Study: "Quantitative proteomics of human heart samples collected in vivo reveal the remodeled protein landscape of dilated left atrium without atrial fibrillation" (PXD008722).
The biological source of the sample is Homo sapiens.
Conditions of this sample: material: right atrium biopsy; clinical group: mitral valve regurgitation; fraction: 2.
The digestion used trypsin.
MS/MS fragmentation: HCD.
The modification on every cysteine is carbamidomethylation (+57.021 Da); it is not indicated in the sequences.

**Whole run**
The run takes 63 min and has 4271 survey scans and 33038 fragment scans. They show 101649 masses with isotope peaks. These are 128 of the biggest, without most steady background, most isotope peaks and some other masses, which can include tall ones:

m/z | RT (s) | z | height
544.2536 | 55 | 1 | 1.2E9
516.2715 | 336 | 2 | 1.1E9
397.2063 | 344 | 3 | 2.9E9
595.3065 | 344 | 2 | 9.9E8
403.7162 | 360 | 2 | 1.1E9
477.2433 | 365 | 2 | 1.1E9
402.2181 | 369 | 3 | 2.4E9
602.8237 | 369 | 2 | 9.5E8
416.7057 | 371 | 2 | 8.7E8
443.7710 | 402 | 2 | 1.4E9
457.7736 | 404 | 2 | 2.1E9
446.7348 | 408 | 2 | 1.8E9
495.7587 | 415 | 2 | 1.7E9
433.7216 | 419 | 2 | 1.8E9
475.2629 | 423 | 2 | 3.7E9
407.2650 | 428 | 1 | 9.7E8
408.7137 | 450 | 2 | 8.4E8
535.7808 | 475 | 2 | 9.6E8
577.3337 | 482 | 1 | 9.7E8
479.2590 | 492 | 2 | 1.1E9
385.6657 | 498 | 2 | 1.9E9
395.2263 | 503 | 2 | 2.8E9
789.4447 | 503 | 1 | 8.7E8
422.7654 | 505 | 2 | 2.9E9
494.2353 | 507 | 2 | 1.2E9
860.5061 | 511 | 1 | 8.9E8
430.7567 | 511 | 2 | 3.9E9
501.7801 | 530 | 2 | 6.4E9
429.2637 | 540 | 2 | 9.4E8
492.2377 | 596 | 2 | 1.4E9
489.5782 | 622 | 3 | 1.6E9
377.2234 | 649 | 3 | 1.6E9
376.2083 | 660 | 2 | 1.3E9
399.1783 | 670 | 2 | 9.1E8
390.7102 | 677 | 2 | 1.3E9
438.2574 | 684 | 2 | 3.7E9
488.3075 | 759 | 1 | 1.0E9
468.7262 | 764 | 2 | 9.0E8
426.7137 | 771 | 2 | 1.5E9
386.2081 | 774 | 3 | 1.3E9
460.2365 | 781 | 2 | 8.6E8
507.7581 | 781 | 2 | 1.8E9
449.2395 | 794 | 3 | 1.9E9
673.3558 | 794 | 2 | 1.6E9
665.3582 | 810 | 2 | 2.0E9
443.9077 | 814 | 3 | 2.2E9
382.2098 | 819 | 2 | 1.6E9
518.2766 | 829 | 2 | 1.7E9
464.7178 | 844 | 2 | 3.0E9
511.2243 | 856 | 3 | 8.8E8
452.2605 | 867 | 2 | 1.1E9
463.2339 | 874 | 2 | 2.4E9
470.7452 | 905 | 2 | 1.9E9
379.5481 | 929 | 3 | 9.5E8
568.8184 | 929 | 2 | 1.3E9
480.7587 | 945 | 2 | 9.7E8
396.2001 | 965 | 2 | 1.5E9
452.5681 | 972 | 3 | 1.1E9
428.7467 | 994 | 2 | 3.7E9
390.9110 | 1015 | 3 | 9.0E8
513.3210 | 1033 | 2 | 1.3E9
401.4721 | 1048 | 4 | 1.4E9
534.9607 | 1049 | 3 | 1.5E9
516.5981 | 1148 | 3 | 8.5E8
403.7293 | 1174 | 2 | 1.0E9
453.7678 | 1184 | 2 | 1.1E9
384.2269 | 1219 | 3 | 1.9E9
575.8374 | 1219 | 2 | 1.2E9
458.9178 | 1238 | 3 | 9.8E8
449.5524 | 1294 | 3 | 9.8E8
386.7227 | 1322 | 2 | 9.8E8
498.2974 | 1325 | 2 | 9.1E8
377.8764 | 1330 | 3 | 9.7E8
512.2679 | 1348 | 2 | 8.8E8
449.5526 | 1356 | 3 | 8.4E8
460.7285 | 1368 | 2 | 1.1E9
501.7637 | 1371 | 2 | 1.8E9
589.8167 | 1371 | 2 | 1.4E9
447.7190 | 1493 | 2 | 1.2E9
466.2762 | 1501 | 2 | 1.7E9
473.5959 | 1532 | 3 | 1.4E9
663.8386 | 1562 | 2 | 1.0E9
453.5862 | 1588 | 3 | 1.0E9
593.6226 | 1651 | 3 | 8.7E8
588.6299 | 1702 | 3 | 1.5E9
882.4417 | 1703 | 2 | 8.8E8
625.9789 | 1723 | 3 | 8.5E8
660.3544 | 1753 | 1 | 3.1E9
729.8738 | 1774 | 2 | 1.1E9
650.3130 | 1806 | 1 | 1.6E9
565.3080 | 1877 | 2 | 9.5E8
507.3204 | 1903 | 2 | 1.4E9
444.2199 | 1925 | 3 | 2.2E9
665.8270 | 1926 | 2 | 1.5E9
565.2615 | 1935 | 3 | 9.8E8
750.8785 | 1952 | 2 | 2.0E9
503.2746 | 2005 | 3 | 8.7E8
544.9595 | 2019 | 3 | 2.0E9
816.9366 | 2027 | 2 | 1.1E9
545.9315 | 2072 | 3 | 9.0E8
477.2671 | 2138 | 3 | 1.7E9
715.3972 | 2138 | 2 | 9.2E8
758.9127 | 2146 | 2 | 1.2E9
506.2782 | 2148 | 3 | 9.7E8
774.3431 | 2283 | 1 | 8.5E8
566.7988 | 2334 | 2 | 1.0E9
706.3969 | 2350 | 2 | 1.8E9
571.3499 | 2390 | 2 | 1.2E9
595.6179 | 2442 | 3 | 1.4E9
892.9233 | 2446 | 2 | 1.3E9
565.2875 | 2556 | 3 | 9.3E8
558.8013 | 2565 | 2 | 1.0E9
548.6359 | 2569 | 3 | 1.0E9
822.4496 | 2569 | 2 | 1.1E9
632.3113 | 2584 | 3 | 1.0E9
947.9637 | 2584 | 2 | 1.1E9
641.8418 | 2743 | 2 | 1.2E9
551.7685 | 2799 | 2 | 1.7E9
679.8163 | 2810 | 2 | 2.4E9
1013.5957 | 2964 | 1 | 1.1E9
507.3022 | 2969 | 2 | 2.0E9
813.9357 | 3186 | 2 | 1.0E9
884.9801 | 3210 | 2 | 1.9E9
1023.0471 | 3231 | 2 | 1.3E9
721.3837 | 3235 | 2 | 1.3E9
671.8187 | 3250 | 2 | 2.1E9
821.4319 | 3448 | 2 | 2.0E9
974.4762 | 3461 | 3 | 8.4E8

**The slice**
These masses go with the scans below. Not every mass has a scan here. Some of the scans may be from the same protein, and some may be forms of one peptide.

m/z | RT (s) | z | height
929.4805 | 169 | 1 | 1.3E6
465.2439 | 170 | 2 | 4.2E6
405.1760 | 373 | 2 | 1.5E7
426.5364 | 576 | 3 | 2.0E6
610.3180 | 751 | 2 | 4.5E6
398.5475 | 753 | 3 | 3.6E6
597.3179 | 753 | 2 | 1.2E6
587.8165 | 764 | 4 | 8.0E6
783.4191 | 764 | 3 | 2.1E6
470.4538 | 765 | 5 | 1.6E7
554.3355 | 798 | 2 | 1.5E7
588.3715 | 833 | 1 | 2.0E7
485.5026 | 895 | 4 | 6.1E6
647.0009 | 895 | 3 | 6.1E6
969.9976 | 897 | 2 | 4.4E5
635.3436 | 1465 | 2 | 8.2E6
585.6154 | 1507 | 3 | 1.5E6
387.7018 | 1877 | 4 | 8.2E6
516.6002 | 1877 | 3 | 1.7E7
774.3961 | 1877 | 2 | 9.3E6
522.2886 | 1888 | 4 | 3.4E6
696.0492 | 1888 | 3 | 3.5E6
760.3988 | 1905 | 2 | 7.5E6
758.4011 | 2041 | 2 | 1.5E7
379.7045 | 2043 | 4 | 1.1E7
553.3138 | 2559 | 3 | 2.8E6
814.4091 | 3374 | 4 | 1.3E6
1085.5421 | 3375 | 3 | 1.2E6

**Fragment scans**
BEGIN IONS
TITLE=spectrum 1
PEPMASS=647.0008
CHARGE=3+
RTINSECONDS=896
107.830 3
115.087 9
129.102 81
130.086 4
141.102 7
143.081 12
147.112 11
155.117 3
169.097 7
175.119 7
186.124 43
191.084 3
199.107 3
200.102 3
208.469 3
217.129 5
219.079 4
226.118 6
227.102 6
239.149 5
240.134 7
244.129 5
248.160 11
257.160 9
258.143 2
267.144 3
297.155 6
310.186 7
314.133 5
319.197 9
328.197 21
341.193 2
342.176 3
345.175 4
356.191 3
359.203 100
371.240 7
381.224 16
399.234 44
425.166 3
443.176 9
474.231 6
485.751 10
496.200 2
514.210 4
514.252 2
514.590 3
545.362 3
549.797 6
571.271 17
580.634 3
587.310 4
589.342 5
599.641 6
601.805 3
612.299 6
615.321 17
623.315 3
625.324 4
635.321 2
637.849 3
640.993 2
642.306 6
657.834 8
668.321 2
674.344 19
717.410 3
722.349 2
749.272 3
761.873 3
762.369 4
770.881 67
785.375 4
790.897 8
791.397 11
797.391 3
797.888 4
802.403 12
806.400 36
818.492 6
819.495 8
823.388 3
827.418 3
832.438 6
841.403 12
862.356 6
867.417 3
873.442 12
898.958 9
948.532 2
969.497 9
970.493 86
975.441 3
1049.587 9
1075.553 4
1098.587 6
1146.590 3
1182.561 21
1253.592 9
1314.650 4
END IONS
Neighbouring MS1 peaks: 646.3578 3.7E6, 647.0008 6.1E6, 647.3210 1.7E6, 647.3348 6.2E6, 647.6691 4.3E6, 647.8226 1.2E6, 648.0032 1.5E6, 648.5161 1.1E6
Fragment annotation: y1 at 175.119, y3 at 359.203, y4 at 474.231, y5 at 587.310, y6 at 674.344, y7 at 802.403, y8 at 873.442, y9 at 970.493, y9++ at 485.751, y10 at 1098.587, y10++ at 549.797, y12 at 1314.650, y12++ at 657.834, y13++ at 722.349, y14++ at 770.881, y15++ at 806.400, y16+++ at 580.634, y17++ at 898.958, y17+++ at 599.641, b2 at 143.081, b3 at 200.102, b4 at 328.197, b5 at 399.234, b7 at 625.324, b9 at 841.403, b10 at 969.497, b16++ at 790.897, y3-H2O at 341.193, y3-NH3 at 342.176, y7-NH3 at 785.375, y14-H2O++ at 761.873, y14-NH3++ at 762.369, y15-H2O++ at 797.391, y15-NH3++ at 797.888, b4-H2O at 310.186, b5-H2O at 381.224, b6-NH3++ at 240.134, b9-H2O at 823.388, a2 at 115.087, a5 at 371.240, precursor-H2O+++ at 640.993, internal AP-CO at 141.102, internal AP at 169.097, internal GK at 186.124, internal PE-CO at 199.107, internal PE at 227.102, internal AGK at 257.160, internal EK at 258.143, internal PAQ at 297.155, internal PES at 314.133, internal SEK at 345.175, internal PESE at 443.176, internal PESEK at 571.271, internal PAQSLD at 612.299, internal PESEKP at 668.321, b16++ M+1 at 791.397
Possible identities: {"AAGKAPESEKPAQSLDPSR": 0.99}
From: Protein phosphatase 1 regulatory subunit 12C (PPP1R12C, Q9BZL4)

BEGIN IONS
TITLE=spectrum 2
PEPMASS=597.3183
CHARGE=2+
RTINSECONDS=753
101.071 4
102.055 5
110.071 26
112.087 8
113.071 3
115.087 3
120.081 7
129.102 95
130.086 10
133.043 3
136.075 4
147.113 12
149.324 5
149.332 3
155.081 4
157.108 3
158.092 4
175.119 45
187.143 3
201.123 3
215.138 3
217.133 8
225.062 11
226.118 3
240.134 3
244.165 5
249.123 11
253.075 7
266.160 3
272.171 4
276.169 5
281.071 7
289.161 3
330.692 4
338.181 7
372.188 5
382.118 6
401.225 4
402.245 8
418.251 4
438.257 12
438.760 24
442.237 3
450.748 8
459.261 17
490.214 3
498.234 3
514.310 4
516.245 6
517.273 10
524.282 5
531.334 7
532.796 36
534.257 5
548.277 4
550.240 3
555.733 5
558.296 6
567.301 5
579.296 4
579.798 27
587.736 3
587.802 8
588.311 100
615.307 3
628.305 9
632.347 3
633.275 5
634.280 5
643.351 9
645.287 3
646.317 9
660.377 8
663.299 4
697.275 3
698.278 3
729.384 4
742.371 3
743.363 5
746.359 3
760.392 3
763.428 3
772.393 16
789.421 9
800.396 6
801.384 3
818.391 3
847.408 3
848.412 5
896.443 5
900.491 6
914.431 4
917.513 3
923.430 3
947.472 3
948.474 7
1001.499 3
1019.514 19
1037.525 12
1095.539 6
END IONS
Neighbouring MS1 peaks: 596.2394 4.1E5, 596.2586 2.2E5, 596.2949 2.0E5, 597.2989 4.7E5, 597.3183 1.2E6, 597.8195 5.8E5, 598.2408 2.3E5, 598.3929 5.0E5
Fragment annotation: y1 at 175.119, y3 at 418.251, y4 at 531.334, y5 at 660.377, y5++ at 330.692, y6 at 789.421, y7 at 917.513, y7++ at 459.261, y8++ at 532.796, b4 at 534.257, b5 at 663.299, b8 at 1019.514, y1-H2O at 157.108, y1-NH3 at 158.092, y3-NH3 at 401.225, y4-NH3 at 514.310, y5-NH3 at 643.351, y6-NH3 at 772.393, y7-NH3 at 900.491, y7-NH3++ at 450.748, y8-NH3++ at 524.282, b4-H2O at 516.245, b5-H2O at 645.287, b8-H2O at 1001.499, a1 at 102.055, a2 at 249.123, precursor-H2O++ at 588.311, internal IS at 201.123, internal FK at 276.169, imm(R-NH3) at 112.087, imm(F) at 120.081
Possible identities: {"EFKEEISRR": 0.99}
From: Ubiquilin-4 (UBQLN4, Q9NRR5)

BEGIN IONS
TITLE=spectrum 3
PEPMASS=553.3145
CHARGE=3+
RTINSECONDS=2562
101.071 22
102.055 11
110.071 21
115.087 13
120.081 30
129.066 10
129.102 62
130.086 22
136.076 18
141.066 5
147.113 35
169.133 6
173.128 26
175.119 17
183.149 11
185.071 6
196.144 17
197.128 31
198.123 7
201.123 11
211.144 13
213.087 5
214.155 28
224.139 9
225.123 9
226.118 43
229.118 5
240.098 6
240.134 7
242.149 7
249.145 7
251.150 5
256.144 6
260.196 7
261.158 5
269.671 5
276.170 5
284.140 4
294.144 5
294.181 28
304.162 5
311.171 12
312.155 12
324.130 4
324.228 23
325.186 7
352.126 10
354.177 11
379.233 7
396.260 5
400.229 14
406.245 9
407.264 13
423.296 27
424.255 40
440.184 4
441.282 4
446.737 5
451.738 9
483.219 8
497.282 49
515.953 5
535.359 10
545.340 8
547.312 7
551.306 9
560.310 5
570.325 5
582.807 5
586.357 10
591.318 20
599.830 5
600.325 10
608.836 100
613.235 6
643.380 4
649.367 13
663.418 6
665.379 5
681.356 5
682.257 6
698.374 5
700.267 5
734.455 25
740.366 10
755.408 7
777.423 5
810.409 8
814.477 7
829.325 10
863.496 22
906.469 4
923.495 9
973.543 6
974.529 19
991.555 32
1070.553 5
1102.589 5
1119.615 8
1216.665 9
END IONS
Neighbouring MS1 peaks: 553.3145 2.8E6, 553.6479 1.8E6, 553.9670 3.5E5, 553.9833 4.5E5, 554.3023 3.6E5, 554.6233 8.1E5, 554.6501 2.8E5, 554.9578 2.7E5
Fragment annotation: y1 at 147.113, y2 at 294.181, y3 at 407.264, y4 at 535.359, y5 at 663.418, y6 at 734.455, y7 at 863.496, y8 at 991.555, y9 at 1119.615, y9++ at 560.310, y10 at 1216.665, y10++ at 608.836, y11++ at 665.379, b2 at 242.149, y1-H2O at 129.102, y1-NH3 at 130.086, y2-H2O at 276.170, y8-H2O at 973.543, y8-NH3 at 974.529, y9-NH3 at 1102.589, y9-H2O++ at 551.306, y10-H2O++ at 599.830, y10-NH3++ at 600.325, b2-H2O at 224.139, b2-NH3 at 225.123, b3-H2O at 311.171, b3-NH3 at 312.155, b4-H2O at 424.255, b6-H2O at 649.367, b7-H2O at 777.423, b8-H2O at 906.469, a1 at 101.071, a2 at 214.155, precursor-H2O+++ at 547.312, internal LS-CO at 173.128, internal LP-CO at 183.149, internal PQ-CO at 198.123, internal LS at 201.123, internal LP at 211.144, internal PQ at 226.118, internal IF at 261.158, internal PQQ at 354.177, internal AQKI at 441.282, internal PQQE at 483.219, imm(E) at 102.055, imm(F) at 120.081
Possible identities: {"QLSLPQQEAQKIFK": 0.99}
From: AP-2 complex subunit alpha-1 (AP2A1, O95782)

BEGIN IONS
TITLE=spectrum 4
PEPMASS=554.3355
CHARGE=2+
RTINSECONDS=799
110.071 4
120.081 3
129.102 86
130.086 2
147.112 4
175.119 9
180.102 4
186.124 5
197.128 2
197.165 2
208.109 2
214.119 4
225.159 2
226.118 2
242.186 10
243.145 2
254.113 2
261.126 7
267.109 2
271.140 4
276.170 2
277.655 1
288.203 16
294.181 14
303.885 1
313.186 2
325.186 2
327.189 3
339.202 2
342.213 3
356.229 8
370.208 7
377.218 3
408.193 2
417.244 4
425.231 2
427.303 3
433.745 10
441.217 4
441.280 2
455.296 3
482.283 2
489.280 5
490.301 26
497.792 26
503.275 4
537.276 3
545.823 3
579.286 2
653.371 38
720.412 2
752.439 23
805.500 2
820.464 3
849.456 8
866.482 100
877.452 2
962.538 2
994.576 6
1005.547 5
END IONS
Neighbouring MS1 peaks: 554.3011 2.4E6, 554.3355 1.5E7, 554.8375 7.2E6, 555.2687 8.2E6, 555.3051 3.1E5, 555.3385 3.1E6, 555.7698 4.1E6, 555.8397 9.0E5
Fragment annotation: y1 at 175.119, y2 at 288.203, y3 at 417.244, y4++ at 277.655, y5 at 653.371, y5++ at 327.189, y6 at 752.439, y7 at 866.482, y7++ at 433.745, y8 at 994.576, y8++ at 497.792, b2 at 242.186, b3 at 356.229, b4 at 455.296, b7 at 820.464, y4-NH3 at 537.276, y7-NH3 at 849.456, y7-NH3++ at 425.231, y8-NH3++ at 489.280, b2-NH3 at 225.159, b3-NH3 at 339.202, a4 at 427.303, precursor-NH3++ at 545.823, internal NV-CO at 186.124, internal NV at 214.119, internal KN at 243.145, internal HE at 267.109, internal NVV at 313.186, internal KNV at 342.213, internal KNVV at 441.280, imm(H) at 110.071
Possible identities: {"IKNVVHELR": 0.99}
From: Cytoplasmic dynein 1 heavy chain 1 (DYNC1H1, Q14204)

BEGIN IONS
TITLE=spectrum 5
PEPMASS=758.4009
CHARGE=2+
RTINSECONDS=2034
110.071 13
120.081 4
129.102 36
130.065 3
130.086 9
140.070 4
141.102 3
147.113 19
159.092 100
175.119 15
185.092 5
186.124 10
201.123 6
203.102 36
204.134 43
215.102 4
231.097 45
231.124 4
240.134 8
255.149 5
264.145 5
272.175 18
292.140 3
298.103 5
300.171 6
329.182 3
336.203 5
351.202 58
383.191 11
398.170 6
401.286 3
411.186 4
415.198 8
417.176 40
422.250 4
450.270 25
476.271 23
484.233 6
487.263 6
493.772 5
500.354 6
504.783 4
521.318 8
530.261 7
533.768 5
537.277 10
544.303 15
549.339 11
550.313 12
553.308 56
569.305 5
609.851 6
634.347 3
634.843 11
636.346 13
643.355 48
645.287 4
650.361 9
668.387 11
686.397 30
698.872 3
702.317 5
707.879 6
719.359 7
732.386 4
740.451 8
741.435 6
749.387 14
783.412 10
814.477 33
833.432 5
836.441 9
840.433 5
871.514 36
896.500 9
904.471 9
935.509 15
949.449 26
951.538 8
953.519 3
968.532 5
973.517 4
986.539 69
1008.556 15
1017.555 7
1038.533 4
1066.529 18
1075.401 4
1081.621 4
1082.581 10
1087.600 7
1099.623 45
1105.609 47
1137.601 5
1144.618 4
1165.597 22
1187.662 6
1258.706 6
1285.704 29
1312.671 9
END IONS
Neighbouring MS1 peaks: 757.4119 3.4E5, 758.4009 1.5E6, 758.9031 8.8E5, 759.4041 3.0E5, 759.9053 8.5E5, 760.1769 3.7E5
Fragment annotation: y1 at 147.113, y2 at 204.134, y3 at 351.202, y4 at 450.270, y5 at 549.339, y6 at 686.397, y8 at 871.514, y9 at 986.539, y9++ at 493.772, y10 at 1099.623, y10++ at 550.313, y11 at 1285.704, y11++ at 643.355, y12++ at 707.879, b2 at 231.097, b3 at 417.176, b4 at 530.261, b5 at 645.287, b8++ at 484.233, b9 at 1066.529, b9++ at 533.768, b10 at 1165.597, b11 at 1312.671, y1-H2O at 129.102, y1-NH3 at 130.086, y2-H2O at 186.124, y9-H2O at 968.532, y10-H2O at 1081.621, y11-H2O++ at 634.347, y11-NH3++ at 634.843, y12-H2O++ at 698.872, b8-H2O at 949.449, a2 at 203.102, a9 at 1038.533, a10 at 1137.601, internal WL-CO at 272.175, internal WL at 300.171, internal HVV at 336.203, internal WLD at 415.198, internal GKHV at 422.250, imm(H) at 110.071, imm(F) at 120.081, imm(W) at 159.092
Possible identities: {"TEWLDGKHVVFGK": 0.99}
From: Peptidyl-prolyl cis-trans isomerase A (PPIA, P62937)

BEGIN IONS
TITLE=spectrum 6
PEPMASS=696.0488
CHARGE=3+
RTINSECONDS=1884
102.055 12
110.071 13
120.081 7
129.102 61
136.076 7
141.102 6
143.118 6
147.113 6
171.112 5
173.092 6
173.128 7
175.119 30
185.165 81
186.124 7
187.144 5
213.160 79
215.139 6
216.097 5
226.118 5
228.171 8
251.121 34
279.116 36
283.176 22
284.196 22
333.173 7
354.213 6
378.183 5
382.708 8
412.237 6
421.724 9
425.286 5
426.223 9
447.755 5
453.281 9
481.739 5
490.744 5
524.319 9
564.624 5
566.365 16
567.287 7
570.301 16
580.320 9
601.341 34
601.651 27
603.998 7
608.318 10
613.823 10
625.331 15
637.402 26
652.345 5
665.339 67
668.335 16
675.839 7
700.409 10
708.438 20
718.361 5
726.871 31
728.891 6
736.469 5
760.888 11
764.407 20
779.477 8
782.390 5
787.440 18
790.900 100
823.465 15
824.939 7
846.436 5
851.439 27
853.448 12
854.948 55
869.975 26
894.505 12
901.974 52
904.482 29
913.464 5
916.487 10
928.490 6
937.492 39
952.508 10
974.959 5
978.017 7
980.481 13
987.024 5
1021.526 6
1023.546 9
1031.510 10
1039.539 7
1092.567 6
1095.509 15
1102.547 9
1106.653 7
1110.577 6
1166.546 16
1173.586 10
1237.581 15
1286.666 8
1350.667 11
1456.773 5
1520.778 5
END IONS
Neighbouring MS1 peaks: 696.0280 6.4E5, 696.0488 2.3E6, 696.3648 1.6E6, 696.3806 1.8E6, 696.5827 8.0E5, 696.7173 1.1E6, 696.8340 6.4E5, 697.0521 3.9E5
Fragment annotation: y1 at 175.119, y5 at 608.318, y6 at 665.339, y6++ at 333.173, y7 at 764.407, y7++ at 382.708, y8 at 851.439, y8++ at 426.223, y9 at 980.481, y9++ at 490.744, y10 at 1095.509, y11 at 1166.546, y12 at 1237.581, y13 at 1350.667, y13++ at 675.839, y15 at 1520.778, y15++ at 760.888, y16++ at 824.939, y17++ at 853.448, y18++ at 901.974, y18+++ at 601.651, y19++ at 937.492, y19+++ at 625.331, y20++ at 987.024, b2 at 213.160, b3 at 284.196, b6 at 566.365, b8 at 736.469, b12 at 1106.653, y6-CH4SO at 601.341, y7-CH4SO at 700.409, y8-CH4SO at 787.440, y9-CH4SO at 916.487, y9-H2O++ at 481.739, y10-CH4SO at 1031.510, y11-CH4SO at 1102.547, y12-CH4SO at 1173.586, y13-CH4SO at 1286.666, y15-CH4SO at 1456.773, y15-CH4SO++ at 728.891, y18-CH4SO++ at 869.975, y19-H2O++ at 928.490, y20-H2O++ at 978.017, a2 at 185.165, internal VA-CO at 143.118, internal VA at 171.112, internal GK at 186.124, internal APG at 226.118, internal PGK at 283.176, internal APGK at 354.213, internal PGKGI at 453.281, imm(E) at 102.055
Possible identities: {"IVAPGKGILAADESVGSM[+15.9949]AKR": 0.99}
From: Fructose-bisphosphate aldolase C (ALDOC, P09972)

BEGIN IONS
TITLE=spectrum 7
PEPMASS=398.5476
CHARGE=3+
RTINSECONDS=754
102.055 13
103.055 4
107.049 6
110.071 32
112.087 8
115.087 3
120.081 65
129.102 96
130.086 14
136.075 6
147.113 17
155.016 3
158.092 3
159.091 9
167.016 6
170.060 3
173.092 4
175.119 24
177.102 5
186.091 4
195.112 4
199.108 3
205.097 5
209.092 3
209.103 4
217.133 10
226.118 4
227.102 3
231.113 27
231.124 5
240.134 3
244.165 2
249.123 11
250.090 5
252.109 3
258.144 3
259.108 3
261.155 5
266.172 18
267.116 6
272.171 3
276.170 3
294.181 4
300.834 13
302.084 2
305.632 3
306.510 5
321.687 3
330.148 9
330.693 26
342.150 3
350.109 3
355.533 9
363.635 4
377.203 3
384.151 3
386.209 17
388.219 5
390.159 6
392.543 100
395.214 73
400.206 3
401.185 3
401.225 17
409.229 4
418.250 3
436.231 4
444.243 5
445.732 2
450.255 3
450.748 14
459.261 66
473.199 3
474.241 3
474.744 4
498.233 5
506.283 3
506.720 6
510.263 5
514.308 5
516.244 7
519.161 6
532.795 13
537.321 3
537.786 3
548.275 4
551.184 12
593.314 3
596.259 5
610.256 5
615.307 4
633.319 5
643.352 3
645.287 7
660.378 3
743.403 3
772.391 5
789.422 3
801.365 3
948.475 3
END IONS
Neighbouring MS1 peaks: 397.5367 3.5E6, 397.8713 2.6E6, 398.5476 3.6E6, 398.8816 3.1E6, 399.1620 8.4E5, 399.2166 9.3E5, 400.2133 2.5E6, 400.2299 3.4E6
Same neutral mass as scan 2, at another charge and at about the same time. The peaks in common include scan 2's y1, y3, y5, y5++, y6, y7++ and y8++.
Fragment annotation: y1 at 175.119, y3 at 418.250, y4++ at 266.172, y5 at 660.378, y5++ at 330.693, y6 at 789.422, y6++ at 395.214, y7++ at 459.261, y7+++ at 306.510, y8++ at 532.795, y8+++ at 355.533, b8++ at 510.263, y1-NH3 at 158.092, y3-NH3 at 401.225, y4-NH3 at 514.308, y5-NH3 at 643.352, y5-H2O++ at 321.687, y6-NH3 at 772.391, y6-H2O++ at 386.209, y7-H2O++ at 450.255, y7-NH3++ at 450.748, b2-H2O at 259.108, b4-H2O at 516.244, b5-H2O at 645.287, a1 at 102.055, a2 at 249.123, precursor-H2O+++ at 392.543, internal KE-H2O at 240.134, internal KE at 258.144, internal FK at 276.170, imm(R-NH3) at 112.087, imm(F) at 120.081
Possible identities: {"EFKEEISRR": 0.99}
From: Ubiquilin-4 (UBQLN4, Q9NRR5)

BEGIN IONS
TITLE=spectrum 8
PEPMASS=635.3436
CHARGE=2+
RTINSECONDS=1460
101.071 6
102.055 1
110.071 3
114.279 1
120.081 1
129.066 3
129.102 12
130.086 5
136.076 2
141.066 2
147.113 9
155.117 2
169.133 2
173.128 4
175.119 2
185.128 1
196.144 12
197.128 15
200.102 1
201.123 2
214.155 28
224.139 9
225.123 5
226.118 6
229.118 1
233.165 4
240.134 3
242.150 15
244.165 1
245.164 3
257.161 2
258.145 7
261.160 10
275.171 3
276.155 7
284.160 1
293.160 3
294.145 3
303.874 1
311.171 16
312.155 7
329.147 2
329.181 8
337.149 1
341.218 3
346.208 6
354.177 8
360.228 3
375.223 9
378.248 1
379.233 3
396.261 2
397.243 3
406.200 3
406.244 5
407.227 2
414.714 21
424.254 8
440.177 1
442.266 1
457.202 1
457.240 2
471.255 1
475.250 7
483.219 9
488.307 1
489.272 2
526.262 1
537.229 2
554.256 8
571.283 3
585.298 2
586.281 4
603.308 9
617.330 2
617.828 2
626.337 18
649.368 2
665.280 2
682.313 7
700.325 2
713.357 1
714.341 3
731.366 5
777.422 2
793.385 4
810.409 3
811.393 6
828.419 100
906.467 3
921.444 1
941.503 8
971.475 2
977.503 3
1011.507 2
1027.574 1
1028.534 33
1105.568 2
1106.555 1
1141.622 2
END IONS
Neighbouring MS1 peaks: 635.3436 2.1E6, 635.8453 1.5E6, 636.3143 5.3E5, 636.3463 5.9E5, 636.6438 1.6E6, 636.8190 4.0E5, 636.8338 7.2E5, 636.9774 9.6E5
Against scan 3, this peptide measures about 388.25 Da lighter. Shared peaks include scan 3's b2 and y1. Moved by the same mass: scan 3's y5 to 275.171 (y2 here), y6 to 346.208 (y3 here), y7 to 475.250 (y4 here), y8 to 603.308 (y5 here), y9 to 731.366 (y6 here).
Fragment annotation: y1 at 147.113, y2 at 275.171, y3 at 346.208, y4 at 475.250, y5 at 603.308, y6 at 731.366, y7 at 828.419, y7++ at 414.714, y8 at 941.503, y8++ at 471.255, y9 at 1028.534, y10 at 1141.622, b2 at 242.150, b3 at 329.181, b4 at 442.266, y1-H2O at 129.102, y1-NH3 at 130.086, y2-H2O at 257.161, y2-NH3 at 258.145, y4-H2O at 457.240, y5-H2O at 585.298, y5-NH3 at 586.281, y6-H2O at 713.357, y6-NH3 at 714.341, y7-H2O at 810.409, y7-NH3 at 811.393, y7-NH3++ at 406.200, y9-NH3 at 1011.507, b2-H2O at 224.139, b2-NH3 at 225.123, b3-H2O at 311.171, b3-NH3 at 312.155, b4-H2O at 424.254, b6-H2O at 649.368, b7-H2O at 777.422, b8-H2O at 906.467, b9-H2O at 977.503, b10-H2O at 1105.568, b10-NH3 at 1106.555, a1 at 101.071, a2 at 214.155, precursor-H2O++ at 626.337, internal LS-CO at 173.128, internal AQ at 200.102, internal LS at 201.123, internal PQ at 226.118, internal QEA at 329.147, internal PQQ at 354.177, internal QQEA at 457.202, internal PQQE at 483.219, internal PQQEA at 554.256, internal PQQEAQ at 682.313, imm(E) at 102.055
Possible identities: {"QLSLPQQEAQK": 0.99}
From: AP-2 complex subunit alpha-1 (AP2A1, O95782)

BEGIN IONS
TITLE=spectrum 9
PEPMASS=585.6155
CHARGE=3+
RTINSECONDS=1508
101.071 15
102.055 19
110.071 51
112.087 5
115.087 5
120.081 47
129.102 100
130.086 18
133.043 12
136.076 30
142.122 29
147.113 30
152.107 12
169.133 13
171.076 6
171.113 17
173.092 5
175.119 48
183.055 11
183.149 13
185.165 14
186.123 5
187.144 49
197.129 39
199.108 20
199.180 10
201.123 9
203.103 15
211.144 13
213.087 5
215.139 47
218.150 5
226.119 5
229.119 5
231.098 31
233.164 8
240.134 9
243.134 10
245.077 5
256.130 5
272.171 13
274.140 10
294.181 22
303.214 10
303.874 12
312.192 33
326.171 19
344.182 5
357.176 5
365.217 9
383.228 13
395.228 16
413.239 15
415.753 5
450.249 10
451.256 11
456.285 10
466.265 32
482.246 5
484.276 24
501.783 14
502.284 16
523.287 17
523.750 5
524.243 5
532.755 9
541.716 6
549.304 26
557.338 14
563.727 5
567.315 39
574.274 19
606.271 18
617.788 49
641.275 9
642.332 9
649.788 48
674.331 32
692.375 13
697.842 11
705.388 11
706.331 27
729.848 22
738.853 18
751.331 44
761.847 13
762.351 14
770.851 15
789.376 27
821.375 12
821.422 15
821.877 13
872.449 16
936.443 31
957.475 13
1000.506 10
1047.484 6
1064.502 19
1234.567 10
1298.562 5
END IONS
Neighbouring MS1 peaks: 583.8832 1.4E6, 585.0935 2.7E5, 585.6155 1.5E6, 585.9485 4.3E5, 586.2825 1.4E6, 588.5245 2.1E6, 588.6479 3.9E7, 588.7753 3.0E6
Fragment annotation: y1 at 175.119, y2 at 303.214, y3 at 450.249, y5 at 692.375, y6 at 821.422, y7 at 936.443, y8 at 1064.502, y8++ at 532.755, y9++ at 606.271, y10 at 1298.562, y10++ at 649.788, y11++ at 706.331, y12++ at 770.851, y13++ at 821.375, b2 at 215.139, b3 at 344.182, y7-CH4SO at 872.449, y8-CH4SO at 1000.506, y8-NH3 at 1047.484, y8-H2O++ at 523.750, y8-NH3++ at 524.243, y9-CH4SO++ at 574.274, y10-CH4SO at 1234.567, y10-CH4SO++ at 617.788, y10-NH3++ at 641.275, y11-CH4SO++ at 674.331, y12-CH4SO++ at 738.853, y12-H2O++ at 761.847, y13-CH4SO++ at 789.376, b2-H2O at 197.129, b3-H2O at 326.171, a2 at 187.144, imm(Q) at 101.071, imm(E) at 102.055, imm(R-NH3) at 112.087, y12-H2O++ M+1 at 762.351, y13++ M+1 at 821.877
Possible identities: {"LTELSM[+15.9949]QDEELM[+15.9949]KR": 0.99}
From: Mitochondrial import inner membrane translocase subunit Tim10 (TIMM10, P62072)

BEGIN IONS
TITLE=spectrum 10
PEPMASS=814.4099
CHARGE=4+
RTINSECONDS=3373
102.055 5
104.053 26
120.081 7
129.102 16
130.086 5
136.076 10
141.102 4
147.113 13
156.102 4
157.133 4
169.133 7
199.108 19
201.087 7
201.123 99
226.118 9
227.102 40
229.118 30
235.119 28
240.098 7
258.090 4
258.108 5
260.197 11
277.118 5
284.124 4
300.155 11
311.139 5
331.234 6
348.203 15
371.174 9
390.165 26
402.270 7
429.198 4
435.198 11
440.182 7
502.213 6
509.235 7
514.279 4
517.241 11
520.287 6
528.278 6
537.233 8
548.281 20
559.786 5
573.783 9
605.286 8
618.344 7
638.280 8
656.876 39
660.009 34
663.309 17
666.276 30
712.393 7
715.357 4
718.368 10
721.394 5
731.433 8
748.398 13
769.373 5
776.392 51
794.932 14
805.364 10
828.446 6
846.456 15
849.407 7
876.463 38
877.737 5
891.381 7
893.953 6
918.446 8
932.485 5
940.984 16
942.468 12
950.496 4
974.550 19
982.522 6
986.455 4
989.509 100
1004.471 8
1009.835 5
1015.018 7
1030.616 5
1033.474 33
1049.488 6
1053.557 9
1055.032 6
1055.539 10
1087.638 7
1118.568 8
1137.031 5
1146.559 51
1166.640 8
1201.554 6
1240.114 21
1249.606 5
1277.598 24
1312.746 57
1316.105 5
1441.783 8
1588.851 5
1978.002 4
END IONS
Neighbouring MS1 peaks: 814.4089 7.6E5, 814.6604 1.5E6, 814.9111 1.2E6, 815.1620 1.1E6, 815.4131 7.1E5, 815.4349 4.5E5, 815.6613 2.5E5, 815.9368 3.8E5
Fragment annotation: y1 at 147.113, y2 at 260.197, y3 at 331.234, y4 at 402.270, y6 at 618.344, y7 at 731.433, y8 at 846.456, y9 at 974.550, y10 at 1087.638, y12 at 1312.746, y12++ at 656.876, y13 at 1441.783, y13++ at 721.394, y14 at 1588.851, y14++ at 794.932, y15++ at 876.463, y16++ at 940.984, y17 at 1978.002, y17++ at 989.509, y17+++ at 660.009, y18++ at 1055.032, y21++ at 1240.114, b2 at 229.118, b3 at 300.155, b4 at 429.198, b6 at 663.309, b7 at 776.392, b9 at 1033.474, b9++ at 517.241, b10 at 1146.559, b10++ at 573.783, b11 at 1277.598, y1-H2O at 129.102, y1-NH3 at 130.086, y8-H2O at 828.446, y13-H2O++ at 712.393, a2 at 201.123, a7 at 748.398, a10 at 1118.568, a11 at 1249.606, internal EP-CO at 199.108, internal AE at 201.087, internal PQ at 226.118, internal EP at 227.102, internal PH at 235.119, internal PC at 258.090, internal FE at 277.118, internal YF at 311.139, internal PHI at 348.203, internal IPC at 371.174, internal PEY at 390.165, internal AEPH at 435.198, internal EYF at 440.182, internal PCLM at 502.213, internal PEYF at 537.233, internal PHIPC at 605.286, internal PEYFE at 666.276, internal PHIPCL at 718.368, imm(E) at 102.055, imm(M) at 104.053, imm(F) at 120.081, imm(Y) at 136.076, y18++ M+1 at 1055.539
Possible identities: {"DIAEPHIPCLMPEYFEPQIKDISEAALK": 0.99}
From: Small ribosomal subunit protein mS39 (PTCD3, Q96EY7)

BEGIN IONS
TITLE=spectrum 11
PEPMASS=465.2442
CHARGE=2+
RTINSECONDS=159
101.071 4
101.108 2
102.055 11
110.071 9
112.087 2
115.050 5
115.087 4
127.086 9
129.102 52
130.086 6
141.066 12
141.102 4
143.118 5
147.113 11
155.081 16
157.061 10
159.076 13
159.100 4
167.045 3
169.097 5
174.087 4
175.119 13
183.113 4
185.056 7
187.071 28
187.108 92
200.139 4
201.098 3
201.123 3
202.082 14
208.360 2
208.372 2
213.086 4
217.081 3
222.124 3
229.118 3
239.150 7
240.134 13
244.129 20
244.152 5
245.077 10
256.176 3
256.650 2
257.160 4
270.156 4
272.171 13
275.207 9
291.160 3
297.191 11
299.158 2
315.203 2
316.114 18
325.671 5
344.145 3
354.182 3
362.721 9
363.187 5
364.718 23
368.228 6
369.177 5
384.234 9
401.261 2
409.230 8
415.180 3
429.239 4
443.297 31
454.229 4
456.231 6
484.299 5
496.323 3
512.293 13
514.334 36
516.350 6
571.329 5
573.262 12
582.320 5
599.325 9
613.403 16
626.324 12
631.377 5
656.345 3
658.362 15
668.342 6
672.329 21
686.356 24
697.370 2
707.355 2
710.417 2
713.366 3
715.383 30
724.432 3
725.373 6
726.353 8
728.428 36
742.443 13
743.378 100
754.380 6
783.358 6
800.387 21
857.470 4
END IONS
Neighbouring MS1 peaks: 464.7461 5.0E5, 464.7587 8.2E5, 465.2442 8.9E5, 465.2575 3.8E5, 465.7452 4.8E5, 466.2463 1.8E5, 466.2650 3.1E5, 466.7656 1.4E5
Fragment annotation: y2 at 187.108, y3 at 244.129, b2 at 256.176, b3 at 384.234, b4 at 512.293, b4++ at 256.650, b5 at 599.325, b6 at 686.356, b7 at 743.378, y2-H2O at 169.097, b2-NH3 at 239.150, b5-H2O++ at 291.160, b6-H2O at 668.342, b7-H2O at 725.373, b7-NH3 at 726.353, b7-H2O++ at 363.187, a4 at 484.299, a5 at 571.329, a6 at 658.362, a7 at 715.383, imm(Q) at 101.071, imm(R-NH3) at 112.087
Possible identities: {"RVQQSSGPA": 0.99}
From: Mitochondrial import inner membrane translocase subunit Tim10 (TIMM10, P62072)

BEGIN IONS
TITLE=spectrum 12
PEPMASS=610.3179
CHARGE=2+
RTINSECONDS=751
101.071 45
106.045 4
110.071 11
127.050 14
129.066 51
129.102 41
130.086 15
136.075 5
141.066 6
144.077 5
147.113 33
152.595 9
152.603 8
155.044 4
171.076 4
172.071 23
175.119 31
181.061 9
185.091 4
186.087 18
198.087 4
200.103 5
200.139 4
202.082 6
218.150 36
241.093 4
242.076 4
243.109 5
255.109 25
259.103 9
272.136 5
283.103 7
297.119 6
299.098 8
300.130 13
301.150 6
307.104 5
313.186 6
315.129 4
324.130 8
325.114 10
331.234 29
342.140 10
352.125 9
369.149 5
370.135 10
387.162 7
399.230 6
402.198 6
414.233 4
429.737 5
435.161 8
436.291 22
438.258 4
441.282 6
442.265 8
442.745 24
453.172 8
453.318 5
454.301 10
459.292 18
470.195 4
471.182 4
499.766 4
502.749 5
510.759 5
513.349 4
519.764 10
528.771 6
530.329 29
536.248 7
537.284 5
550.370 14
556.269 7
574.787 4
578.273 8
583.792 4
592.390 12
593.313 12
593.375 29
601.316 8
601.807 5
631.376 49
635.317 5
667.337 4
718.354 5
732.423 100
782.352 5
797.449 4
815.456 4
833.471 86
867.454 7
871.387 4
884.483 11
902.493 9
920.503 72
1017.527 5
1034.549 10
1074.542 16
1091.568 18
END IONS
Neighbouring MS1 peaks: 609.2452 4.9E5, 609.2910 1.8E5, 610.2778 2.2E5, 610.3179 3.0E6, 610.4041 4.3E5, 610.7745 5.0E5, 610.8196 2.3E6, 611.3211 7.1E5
Fragment annotation: y1 at 147.113, y2 at 218.150, y3 at 331.234, y4 at 459.292, y5 at 530.329, y6 at 631.376, y7 at 732.423, y8 at 833.471, y9 at 920.503, y10 at 1034.549, y11 at 1091.568, b2 at 129.066, b3 at 186.087, b4 at 300.130, b5 at 387.162, y1-H2O at 129.102, y1-NH3 at 130.086, y2-H2O at 200.139, y4-H2O at 441.282, y4-NH3 at 442.265, y8-H2O at 815.456, y9-H2O at 902.493, y10-NH3 at 1017.527, y11-NH3 at 1074.542, y11-H2O++ at 537.284, b4-NH3 at 283.103, b5-H2O at 369.149, b5-NH3 at 370.135, b6-H2O at 470.195, b6-NH3 at 471.182, b10-H2O at 871.387, a2 at 101.071, a4 at 272.136, precursor-H2O++ at 601.316, precursor-NH3++ at 601.807, internal GN-CO at 144.077, internal GN at 172.071, internal AQ at 200.103, internal NS at 202.082, internal GNS-H2O at 241.093, internal AGN at 243.109, internal GNS at 259.103, internal TAQ at 301.150, internal AQL at 313.186, internal TTAQ at 402.198, internal TAQL at 414.233
Possible identities: {"GAGNSTTTAQLAK": 0.99}
From: Glycerophosphocholine phosphodiesterase GPCPD1 (GPCPD1, Q9NPB8)

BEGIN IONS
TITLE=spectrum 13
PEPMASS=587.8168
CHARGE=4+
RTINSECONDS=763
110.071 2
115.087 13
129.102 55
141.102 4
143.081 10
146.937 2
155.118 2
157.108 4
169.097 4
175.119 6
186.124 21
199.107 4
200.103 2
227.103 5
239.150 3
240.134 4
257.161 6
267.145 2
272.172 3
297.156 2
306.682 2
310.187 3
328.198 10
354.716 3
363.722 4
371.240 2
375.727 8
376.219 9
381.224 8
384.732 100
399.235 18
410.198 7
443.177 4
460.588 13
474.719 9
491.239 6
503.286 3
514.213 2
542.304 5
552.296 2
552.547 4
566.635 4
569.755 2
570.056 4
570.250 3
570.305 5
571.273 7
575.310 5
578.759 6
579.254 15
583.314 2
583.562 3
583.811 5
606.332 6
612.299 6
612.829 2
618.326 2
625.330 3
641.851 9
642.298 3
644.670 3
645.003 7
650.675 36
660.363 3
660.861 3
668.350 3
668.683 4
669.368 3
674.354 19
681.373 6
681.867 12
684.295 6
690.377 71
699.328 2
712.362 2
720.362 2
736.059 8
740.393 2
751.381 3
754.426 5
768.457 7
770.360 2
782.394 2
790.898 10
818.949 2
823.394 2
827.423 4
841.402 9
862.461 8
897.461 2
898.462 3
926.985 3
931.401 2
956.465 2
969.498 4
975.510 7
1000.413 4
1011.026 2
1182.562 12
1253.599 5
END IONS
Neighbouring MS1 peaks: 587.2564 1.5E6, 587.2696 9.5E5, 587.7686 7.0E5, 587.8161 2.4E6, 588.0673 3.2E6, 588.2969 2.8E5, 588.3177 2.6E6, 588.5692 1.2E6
Relative to scan 1, this peptide measures about 409.26 Da heavier. Shared peaks include scan 1's b3, b4, b5, b7, b9, b10, b16++ and y1. Shifted by that mass, divided by the ion's charge: that scan's y3 to 768.457 (y6 here), y9++ to 690.377 (y12++ here), y10++ to 754.426 (y13++ here), y12++ to 862.461 (y15++ here), y13++ to 926.985 (y16++ here).
Fragment annotation: y1 at 175.119, y2 at 272.172, y6 at 768.457, y6++ at 384.732, y9++ at 542.304, y10++ at 606.332, y11++ at 641.851, y12++ at 690.377, y12+++ at 460.588, y13++ at 754.426, y13+++ at 503.286, y14++ at 818.949, y15++ at 862.461, y15+++ at 575.310, y16++ at 926.985, y16+++ at 618.326, y17++ at 975.510, y17+++ at 650.675, y18++ at 1011.026, y18+++ at 674.354, y20+++ at 736.059, y20++++ at 552.296, y21++++ at 570.056, b2 at 143.081, b3 at 200.103, b4 at 328.198, b5 at 399.235, b7 at 625.330, b8 at 712.362, b9 at 841.402, b10 at 969.498, b16++ at 790.898, y1-H2O at 157.108, y6-H2O++ at 375.727, y6-NH3++ at 376.219, y12-H2O++ at 681.373, y12-NH3++ at 681.867, b4-H2O at 310.187, b5-H2O at 381.224, b6-NH3++ at 240.134, b9-H2O at 823.394, a2 at 115.087, a5 at 371.240, precursor-H2O++++ at 583.314, precursor-NH3++++ at 583.562, internal AP-CO at 141.102, internal AP at 169.097, internal GK at 186.124, internal PE-CO at 199.107, internal PE at 227.103, internal AGK at 257.161, internal PAQ at 297.156, internal PESE at 443.177, internal PESEK at 571.273, internal PAQSLD at 612.299, y20++++ M+1 at 552.547, y21++++ M+1 at 570.305, precursor-NH3++++ M+1 at 583.811
Possible identities: {"AAGKAPESEKPAQSLDPSRRPR": 0.99}
From: Protein phosphatase 1 regulatory subunit 12C (PPP1R12C, Q9BZL4)

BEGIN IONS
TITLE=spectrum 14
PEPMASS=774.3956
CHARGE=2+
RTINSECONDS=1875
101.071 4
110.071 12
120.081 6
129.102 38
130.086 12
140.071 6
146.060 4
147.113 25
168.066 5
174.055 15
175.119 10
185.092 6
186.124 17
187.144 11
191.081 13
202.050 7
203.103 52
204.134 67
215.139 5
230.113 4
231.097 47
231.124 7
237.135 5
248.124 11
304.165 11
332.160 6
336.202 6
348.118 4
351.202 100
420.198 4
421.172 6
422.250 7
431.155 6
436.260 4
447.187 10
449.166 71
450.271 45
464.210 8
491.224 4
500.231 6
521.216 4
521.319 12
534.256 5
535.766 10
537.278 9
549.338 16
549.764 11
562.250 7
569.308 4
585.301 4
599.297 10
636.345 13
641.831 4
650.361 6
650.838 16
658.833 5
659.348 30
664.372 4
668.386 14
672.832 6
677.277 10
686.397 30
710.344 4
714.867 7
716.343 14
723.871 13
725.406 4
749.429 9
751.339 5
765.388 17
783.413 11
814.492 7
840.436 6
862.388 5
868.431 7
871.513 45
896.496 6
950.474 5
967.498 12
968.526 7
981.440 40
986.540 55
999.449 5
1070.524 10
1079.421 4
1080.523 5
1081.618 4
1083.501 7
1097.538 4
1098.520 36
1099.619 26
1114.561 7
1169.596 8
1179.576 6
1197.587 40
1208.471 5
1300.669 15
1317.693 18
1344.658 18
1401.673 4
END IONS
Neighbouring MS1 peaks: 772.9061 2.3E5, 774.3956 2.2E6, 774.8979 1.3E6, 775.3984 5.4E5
Against scan 5, this peptide measures about 31.99 Da heavier. Recurring here: that scan's y2, y3, y4, y5, y6, y8, y9 and y10. Moved by the same mass, divided by the ion's charge: that scan's b3 to 449.166, b4 to 562.250, b5 to 677.277, b8++ to 500.231, b9 to 1098.520.
Fragment annotation: y1 at 147.113, y2 at 204.134, y3 at 351.202, y4 at 450.271, y5 at 549.338, y6 at 686.397, y7 at 814.492, y8 at 871.513, y8++ at 436.260, y9 at 986.540, y10 at 1099.619, y11 at 1317.693, y11++ at 659.348, y12++ at 723.871, b2 at 231.097, b3 at 449.166, b4 at 562.250, b5 at 677.277, b7 at 862.388, b8 at 999.449, b8++ at 500.231, b9 at 1098.520, b9++ at 549.764, b10 at 1197.587, b10++ at 599.297, b11 at 1344.658, b11++ at 672.832, b12 at 1401.673, y1-H2O at 129.102, y1-NH3 at 130.086, y2-H2O at 186.124, y9-H2O at 968.526, y10-H2O at 1081.618, y11-NH3 at 1300.669, y11-NH3++ at 650.838, y12-H2O++ at 714.867, b3-H2O at 431.155, b8-H2O at 981.440, b8-H2O++ at 491.224, b10-H2O at 1179.576, a2 at 203.103, a3 at 421.172, a4 at 534.256, a9 at 1070.524, a10 at 1169.596, precursor-H2O++ at 765.388, internal HV at 237.135, internal VFG at 304.165, internal W[+31.9898]L at 332.160, internal HVV at 336.202, internal EW[+31.9898] at 348.118, internal GKHV at 422.250, internal W[+31.9898]LD at 447.187, imm(H) at 110.071, imm(F) at 120.081
Possible identities: {"TEW[+31.9898]LDGKHVVFGK": 0.90}
From: Peptidyl-prolyl cis-trans isomerase A (PPIA, P62937)

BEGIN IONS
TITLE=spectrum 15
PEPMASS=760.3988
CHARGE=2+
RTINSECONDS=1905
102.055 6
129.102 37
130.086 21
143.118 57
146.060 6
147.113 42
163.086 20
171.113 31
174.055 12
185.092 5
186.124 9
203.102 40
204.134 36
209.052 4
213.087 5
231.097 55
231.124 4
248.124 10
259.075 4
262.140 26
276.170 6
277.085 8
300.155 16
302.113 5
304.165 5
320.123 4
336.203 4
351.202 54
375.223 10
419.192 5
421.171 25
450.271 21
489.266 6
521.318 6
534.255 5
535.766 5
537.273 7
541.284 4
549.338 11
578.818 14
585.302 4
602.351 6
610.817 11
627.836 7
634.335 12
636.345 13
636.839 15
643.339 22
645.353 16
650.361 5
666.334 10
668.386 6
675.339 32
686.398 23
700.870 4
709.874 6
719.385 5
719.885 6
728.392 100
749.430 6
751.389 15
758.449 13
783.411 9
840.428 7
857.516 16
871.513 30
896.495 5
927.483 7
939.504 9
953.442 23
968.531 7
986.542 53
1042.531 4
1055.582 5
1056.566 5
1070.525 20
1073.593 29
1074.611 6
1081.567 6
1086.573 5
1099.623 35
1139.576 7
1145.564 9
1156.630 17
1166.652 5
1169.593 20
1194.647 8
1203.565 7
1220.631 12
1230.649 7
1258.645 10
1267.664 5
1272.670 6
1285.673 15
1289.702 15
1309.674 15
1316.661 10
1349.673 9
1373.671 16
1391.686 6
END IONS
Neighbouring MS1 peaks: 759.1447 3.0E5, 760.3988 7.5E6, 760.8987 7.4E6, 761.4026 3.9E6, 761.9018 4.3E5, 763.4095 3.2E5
Compared with scan 5, this peptide measures about 4.00 Da heavier. Shared peaks include scan 5's y2, y3, y4, y5, y6, y8, y9 and y10. Moved by the same mass, divided by the ion's charge: scan 5's b3 to 421.171, b4 to 534.255, b9 to 1070.525, b9++ to 535.766, b10 to 1169.593.
Fragment annotation: y1 at 147.113, y2 at 204.134, y3 at 351.202, y4 at 450.271, y5 at 549.338, y6 at 686.398, y8 at 871.513, y9 at 986.542, y10 at 1099.623, y11 at 1289.702, y11++ at 645.353, y12++ at 709.874, b2 at 231.097, b3 at 421.171, b4 at 534.255, b9 at 1070.525, b9++ at 535.766, b10 at 1169.593, b10++ at 585.302, b11 at 1316.661, b12 at 1373.671, y1-H2O at 129.102, y1-NH3 at 130.086, y2-H2O at 186.124, y9-H2O at 968.531, y11-NH3 at 1272.670, y11-H2O++ at 636.345, y11-NH3++ at 636.839, y12-H2O++ at 700.870, b2-H2O at 213.087, b8-H2O at 953.442, a2 at 203.102, a9 at 1042.531, precursor-H2O++ at 751.389, internal W[+3.9949]L-CO at 276.170, internal EW[+3.9949]-H2O at 302.113, internal W[+3.9949]L at 304.165, internal EW[+3.9949] at 320.123, internal HVV at 336.203, internal W[+3.9949]LD at 419.192, imm(E) at 102.055
Possible identities: {"TEW[+3.9949]LDGKHVVFGK": 0.90}
From: Peptidyl-prolyl cis-trans isomerase A (PPIA, P62937)

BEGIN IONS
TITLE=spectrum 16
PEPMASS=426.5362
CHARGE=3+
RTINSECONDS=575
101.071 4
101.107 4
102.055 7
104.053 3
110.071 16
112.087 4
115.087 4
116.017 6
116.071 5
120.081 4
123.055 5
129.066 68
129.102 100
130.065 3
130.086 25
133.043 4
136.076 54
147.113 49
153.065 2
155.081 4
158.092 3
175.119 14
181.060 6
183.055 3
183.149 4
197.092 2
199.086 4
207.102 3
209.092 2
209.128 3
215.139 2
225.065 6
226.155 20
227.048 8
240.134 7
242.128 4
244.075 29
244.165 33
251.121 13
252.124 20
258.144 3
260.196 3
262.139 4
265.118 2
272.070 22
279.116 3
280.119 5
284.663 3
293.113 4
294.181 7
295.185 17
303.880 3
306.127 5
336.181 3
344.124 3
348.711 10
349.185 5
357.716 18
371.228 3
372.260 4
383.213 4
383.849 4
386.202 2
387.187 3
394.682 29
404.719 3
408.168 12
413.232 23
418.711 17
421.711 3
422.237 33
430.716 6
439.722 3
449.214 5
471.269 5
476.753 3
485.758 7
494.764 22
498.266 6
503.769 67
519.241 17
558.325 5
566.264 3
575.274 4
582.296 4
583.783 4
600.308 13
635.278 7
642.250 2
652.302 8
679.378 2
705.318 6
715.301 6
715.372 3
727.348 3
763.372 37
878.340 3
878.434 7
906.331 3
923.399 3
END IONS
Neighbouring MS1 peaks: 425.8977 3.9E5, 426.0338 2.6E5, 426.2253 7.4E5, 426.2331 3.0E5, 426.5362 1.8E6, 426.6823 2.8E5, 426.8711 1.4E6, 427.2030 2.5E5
Fragment annotation: y1 at 147.113, y2 at 244.165, y3 at 372.260, y5 at 558.325, y6++ at 357.716, y7++ at 422.237, y8++ at 503.769, y8+++ at 336.181, y9++ at 583.783, b2 at 272.070, b7 at 906.331, y1-H2O at 129.102, y1-NH3 at 130.086, y2-H2O at 226.155, y6-H2O++ at 348.711, y7-H2O++ at 413.232, y8-H2O++ at 494.764, y9-NH3++ at 575.274, a2 at 244.075, a7 at 878.340, internal YER at 449.214, internal RGEK at 471.269, imm(Q) at 101.071, imm(K) at 101.107, imm(E) at 102.055, imm(R-NH3) at 112.087, imm(C(cam)) at 133.043, imm(Y) at 136.076
Possible identities: {"[-17.0265]-QCYERGEKPK": 0.99}
From: Cytoplasmic dynein 1 heavy chain 1 (DYNC1H1, Q14204)

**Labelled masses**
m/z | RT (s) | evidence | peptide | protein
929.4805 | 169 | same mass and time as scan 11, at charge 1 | RVQQSSGPA | TIMM10
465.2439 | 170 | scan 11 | RVQQSSGPA | TIMM10
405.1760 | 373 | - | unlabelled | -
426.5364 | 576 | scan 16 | [-17.0265]-QCYERGEKPK | DYNC1H1
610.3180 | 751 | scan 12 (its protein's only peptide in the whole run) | GAGNSTTTAQLAK | GPCPD1 (rests on one peptide)
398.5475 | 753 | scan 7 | EFKEEISRR | UBQLN4
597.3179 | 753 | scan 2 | EFKEEISRR | UBQLN4
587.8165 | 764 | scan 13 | AAGKAPESEKPAQSLDPSRRPR | PPP1R12C
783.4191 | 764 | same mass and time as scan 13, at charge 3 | AAGKAPESEKPAQSLDPSRRPR | PPP1R12C
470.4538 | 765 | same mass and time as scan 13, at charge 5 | AAGKAPESEKPAQSLDPSRRPR | PPP1R12C
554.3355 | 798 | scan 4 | IKNVVHELR | DYNC1H1
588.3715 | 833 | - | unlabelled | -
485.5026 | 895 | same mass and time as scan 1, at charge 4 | AAGKAPESEKPAQSLDPSR | PPP1R12C
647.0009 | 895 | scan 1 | AAGKAPESEKPAQSLDPSR | PPP1R12C
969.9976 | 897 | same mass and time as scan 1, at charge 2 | AAGKAPESEKPAQSLDPSR | PPP1R12C
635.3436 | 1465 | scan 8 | QLSLPQQEAQK | AP2A1
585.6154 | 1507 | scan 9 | LTELSM[+15.9949]QDEELM[+15.9949]KR | TIMM10
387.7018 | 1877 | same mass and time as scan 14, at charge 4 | TEW[+31.9898]LDGKHVVFGK | PPIA
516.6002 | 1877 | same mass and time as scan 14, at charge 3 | TEW[+31.9898]LDGKHVVFGK | PPIA
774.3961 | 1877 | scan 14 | TEW[+31.9898]LDGKHVVFGK | PPIA
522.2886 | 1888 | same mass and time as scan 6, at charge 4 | IVAPGKGILAADESVGSM[+15.9949]AKR | ALDOC
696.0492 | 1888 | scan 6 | IVAPGKGILAADESVGSM[+15.9949]AKR | ALDOC
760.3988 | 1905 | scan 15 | TEW[+3.9949]LDGKHVVFGK | PPIA
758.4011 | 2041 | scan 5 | TEWLDGKHVVFGK | PPIA
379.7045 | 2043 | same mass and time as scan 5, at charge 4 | TEWLDGKHVVFGK | PPIA
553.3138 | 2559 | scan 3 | QLSLPQQEAQKIFK | AP2A1
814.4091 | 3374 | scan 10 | DIAEPHIPCLMPEYFEPQIKDISEAALK | PTCD3
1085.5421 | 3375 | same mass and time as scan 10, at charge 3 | DIAEPHIPCLMPEYFEPQIKDISEAALK | PTCD3

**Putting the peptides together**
- Scans 1 and 13: 2 peptides of Protein phosphatase 1 regulatory subunit 12C (PPP1R12C, Q9BZL4). These scans cover residues 574-595 of its 782 residues.
- Scans 3 and 8: 2 peptides of AP-2 complex subunit alpha-1 (AP2A1, O95782). These scans cover residues 881-894 of its 977 residues.
- Scans 4 and 16: 2 peptides of Cytoplasmic dynein 1 heavy chain 1 (DYNC1H1, Q14204). These scans cover residues 219-228 and 955-963 of its 4646 residues.
- Scans 9 and 11: 2 peptides of Mitochondrial import inner membrane translocase subunit Tim10 (TIMM10, P62072). These scans cover residues 69-90 of its 90 residues.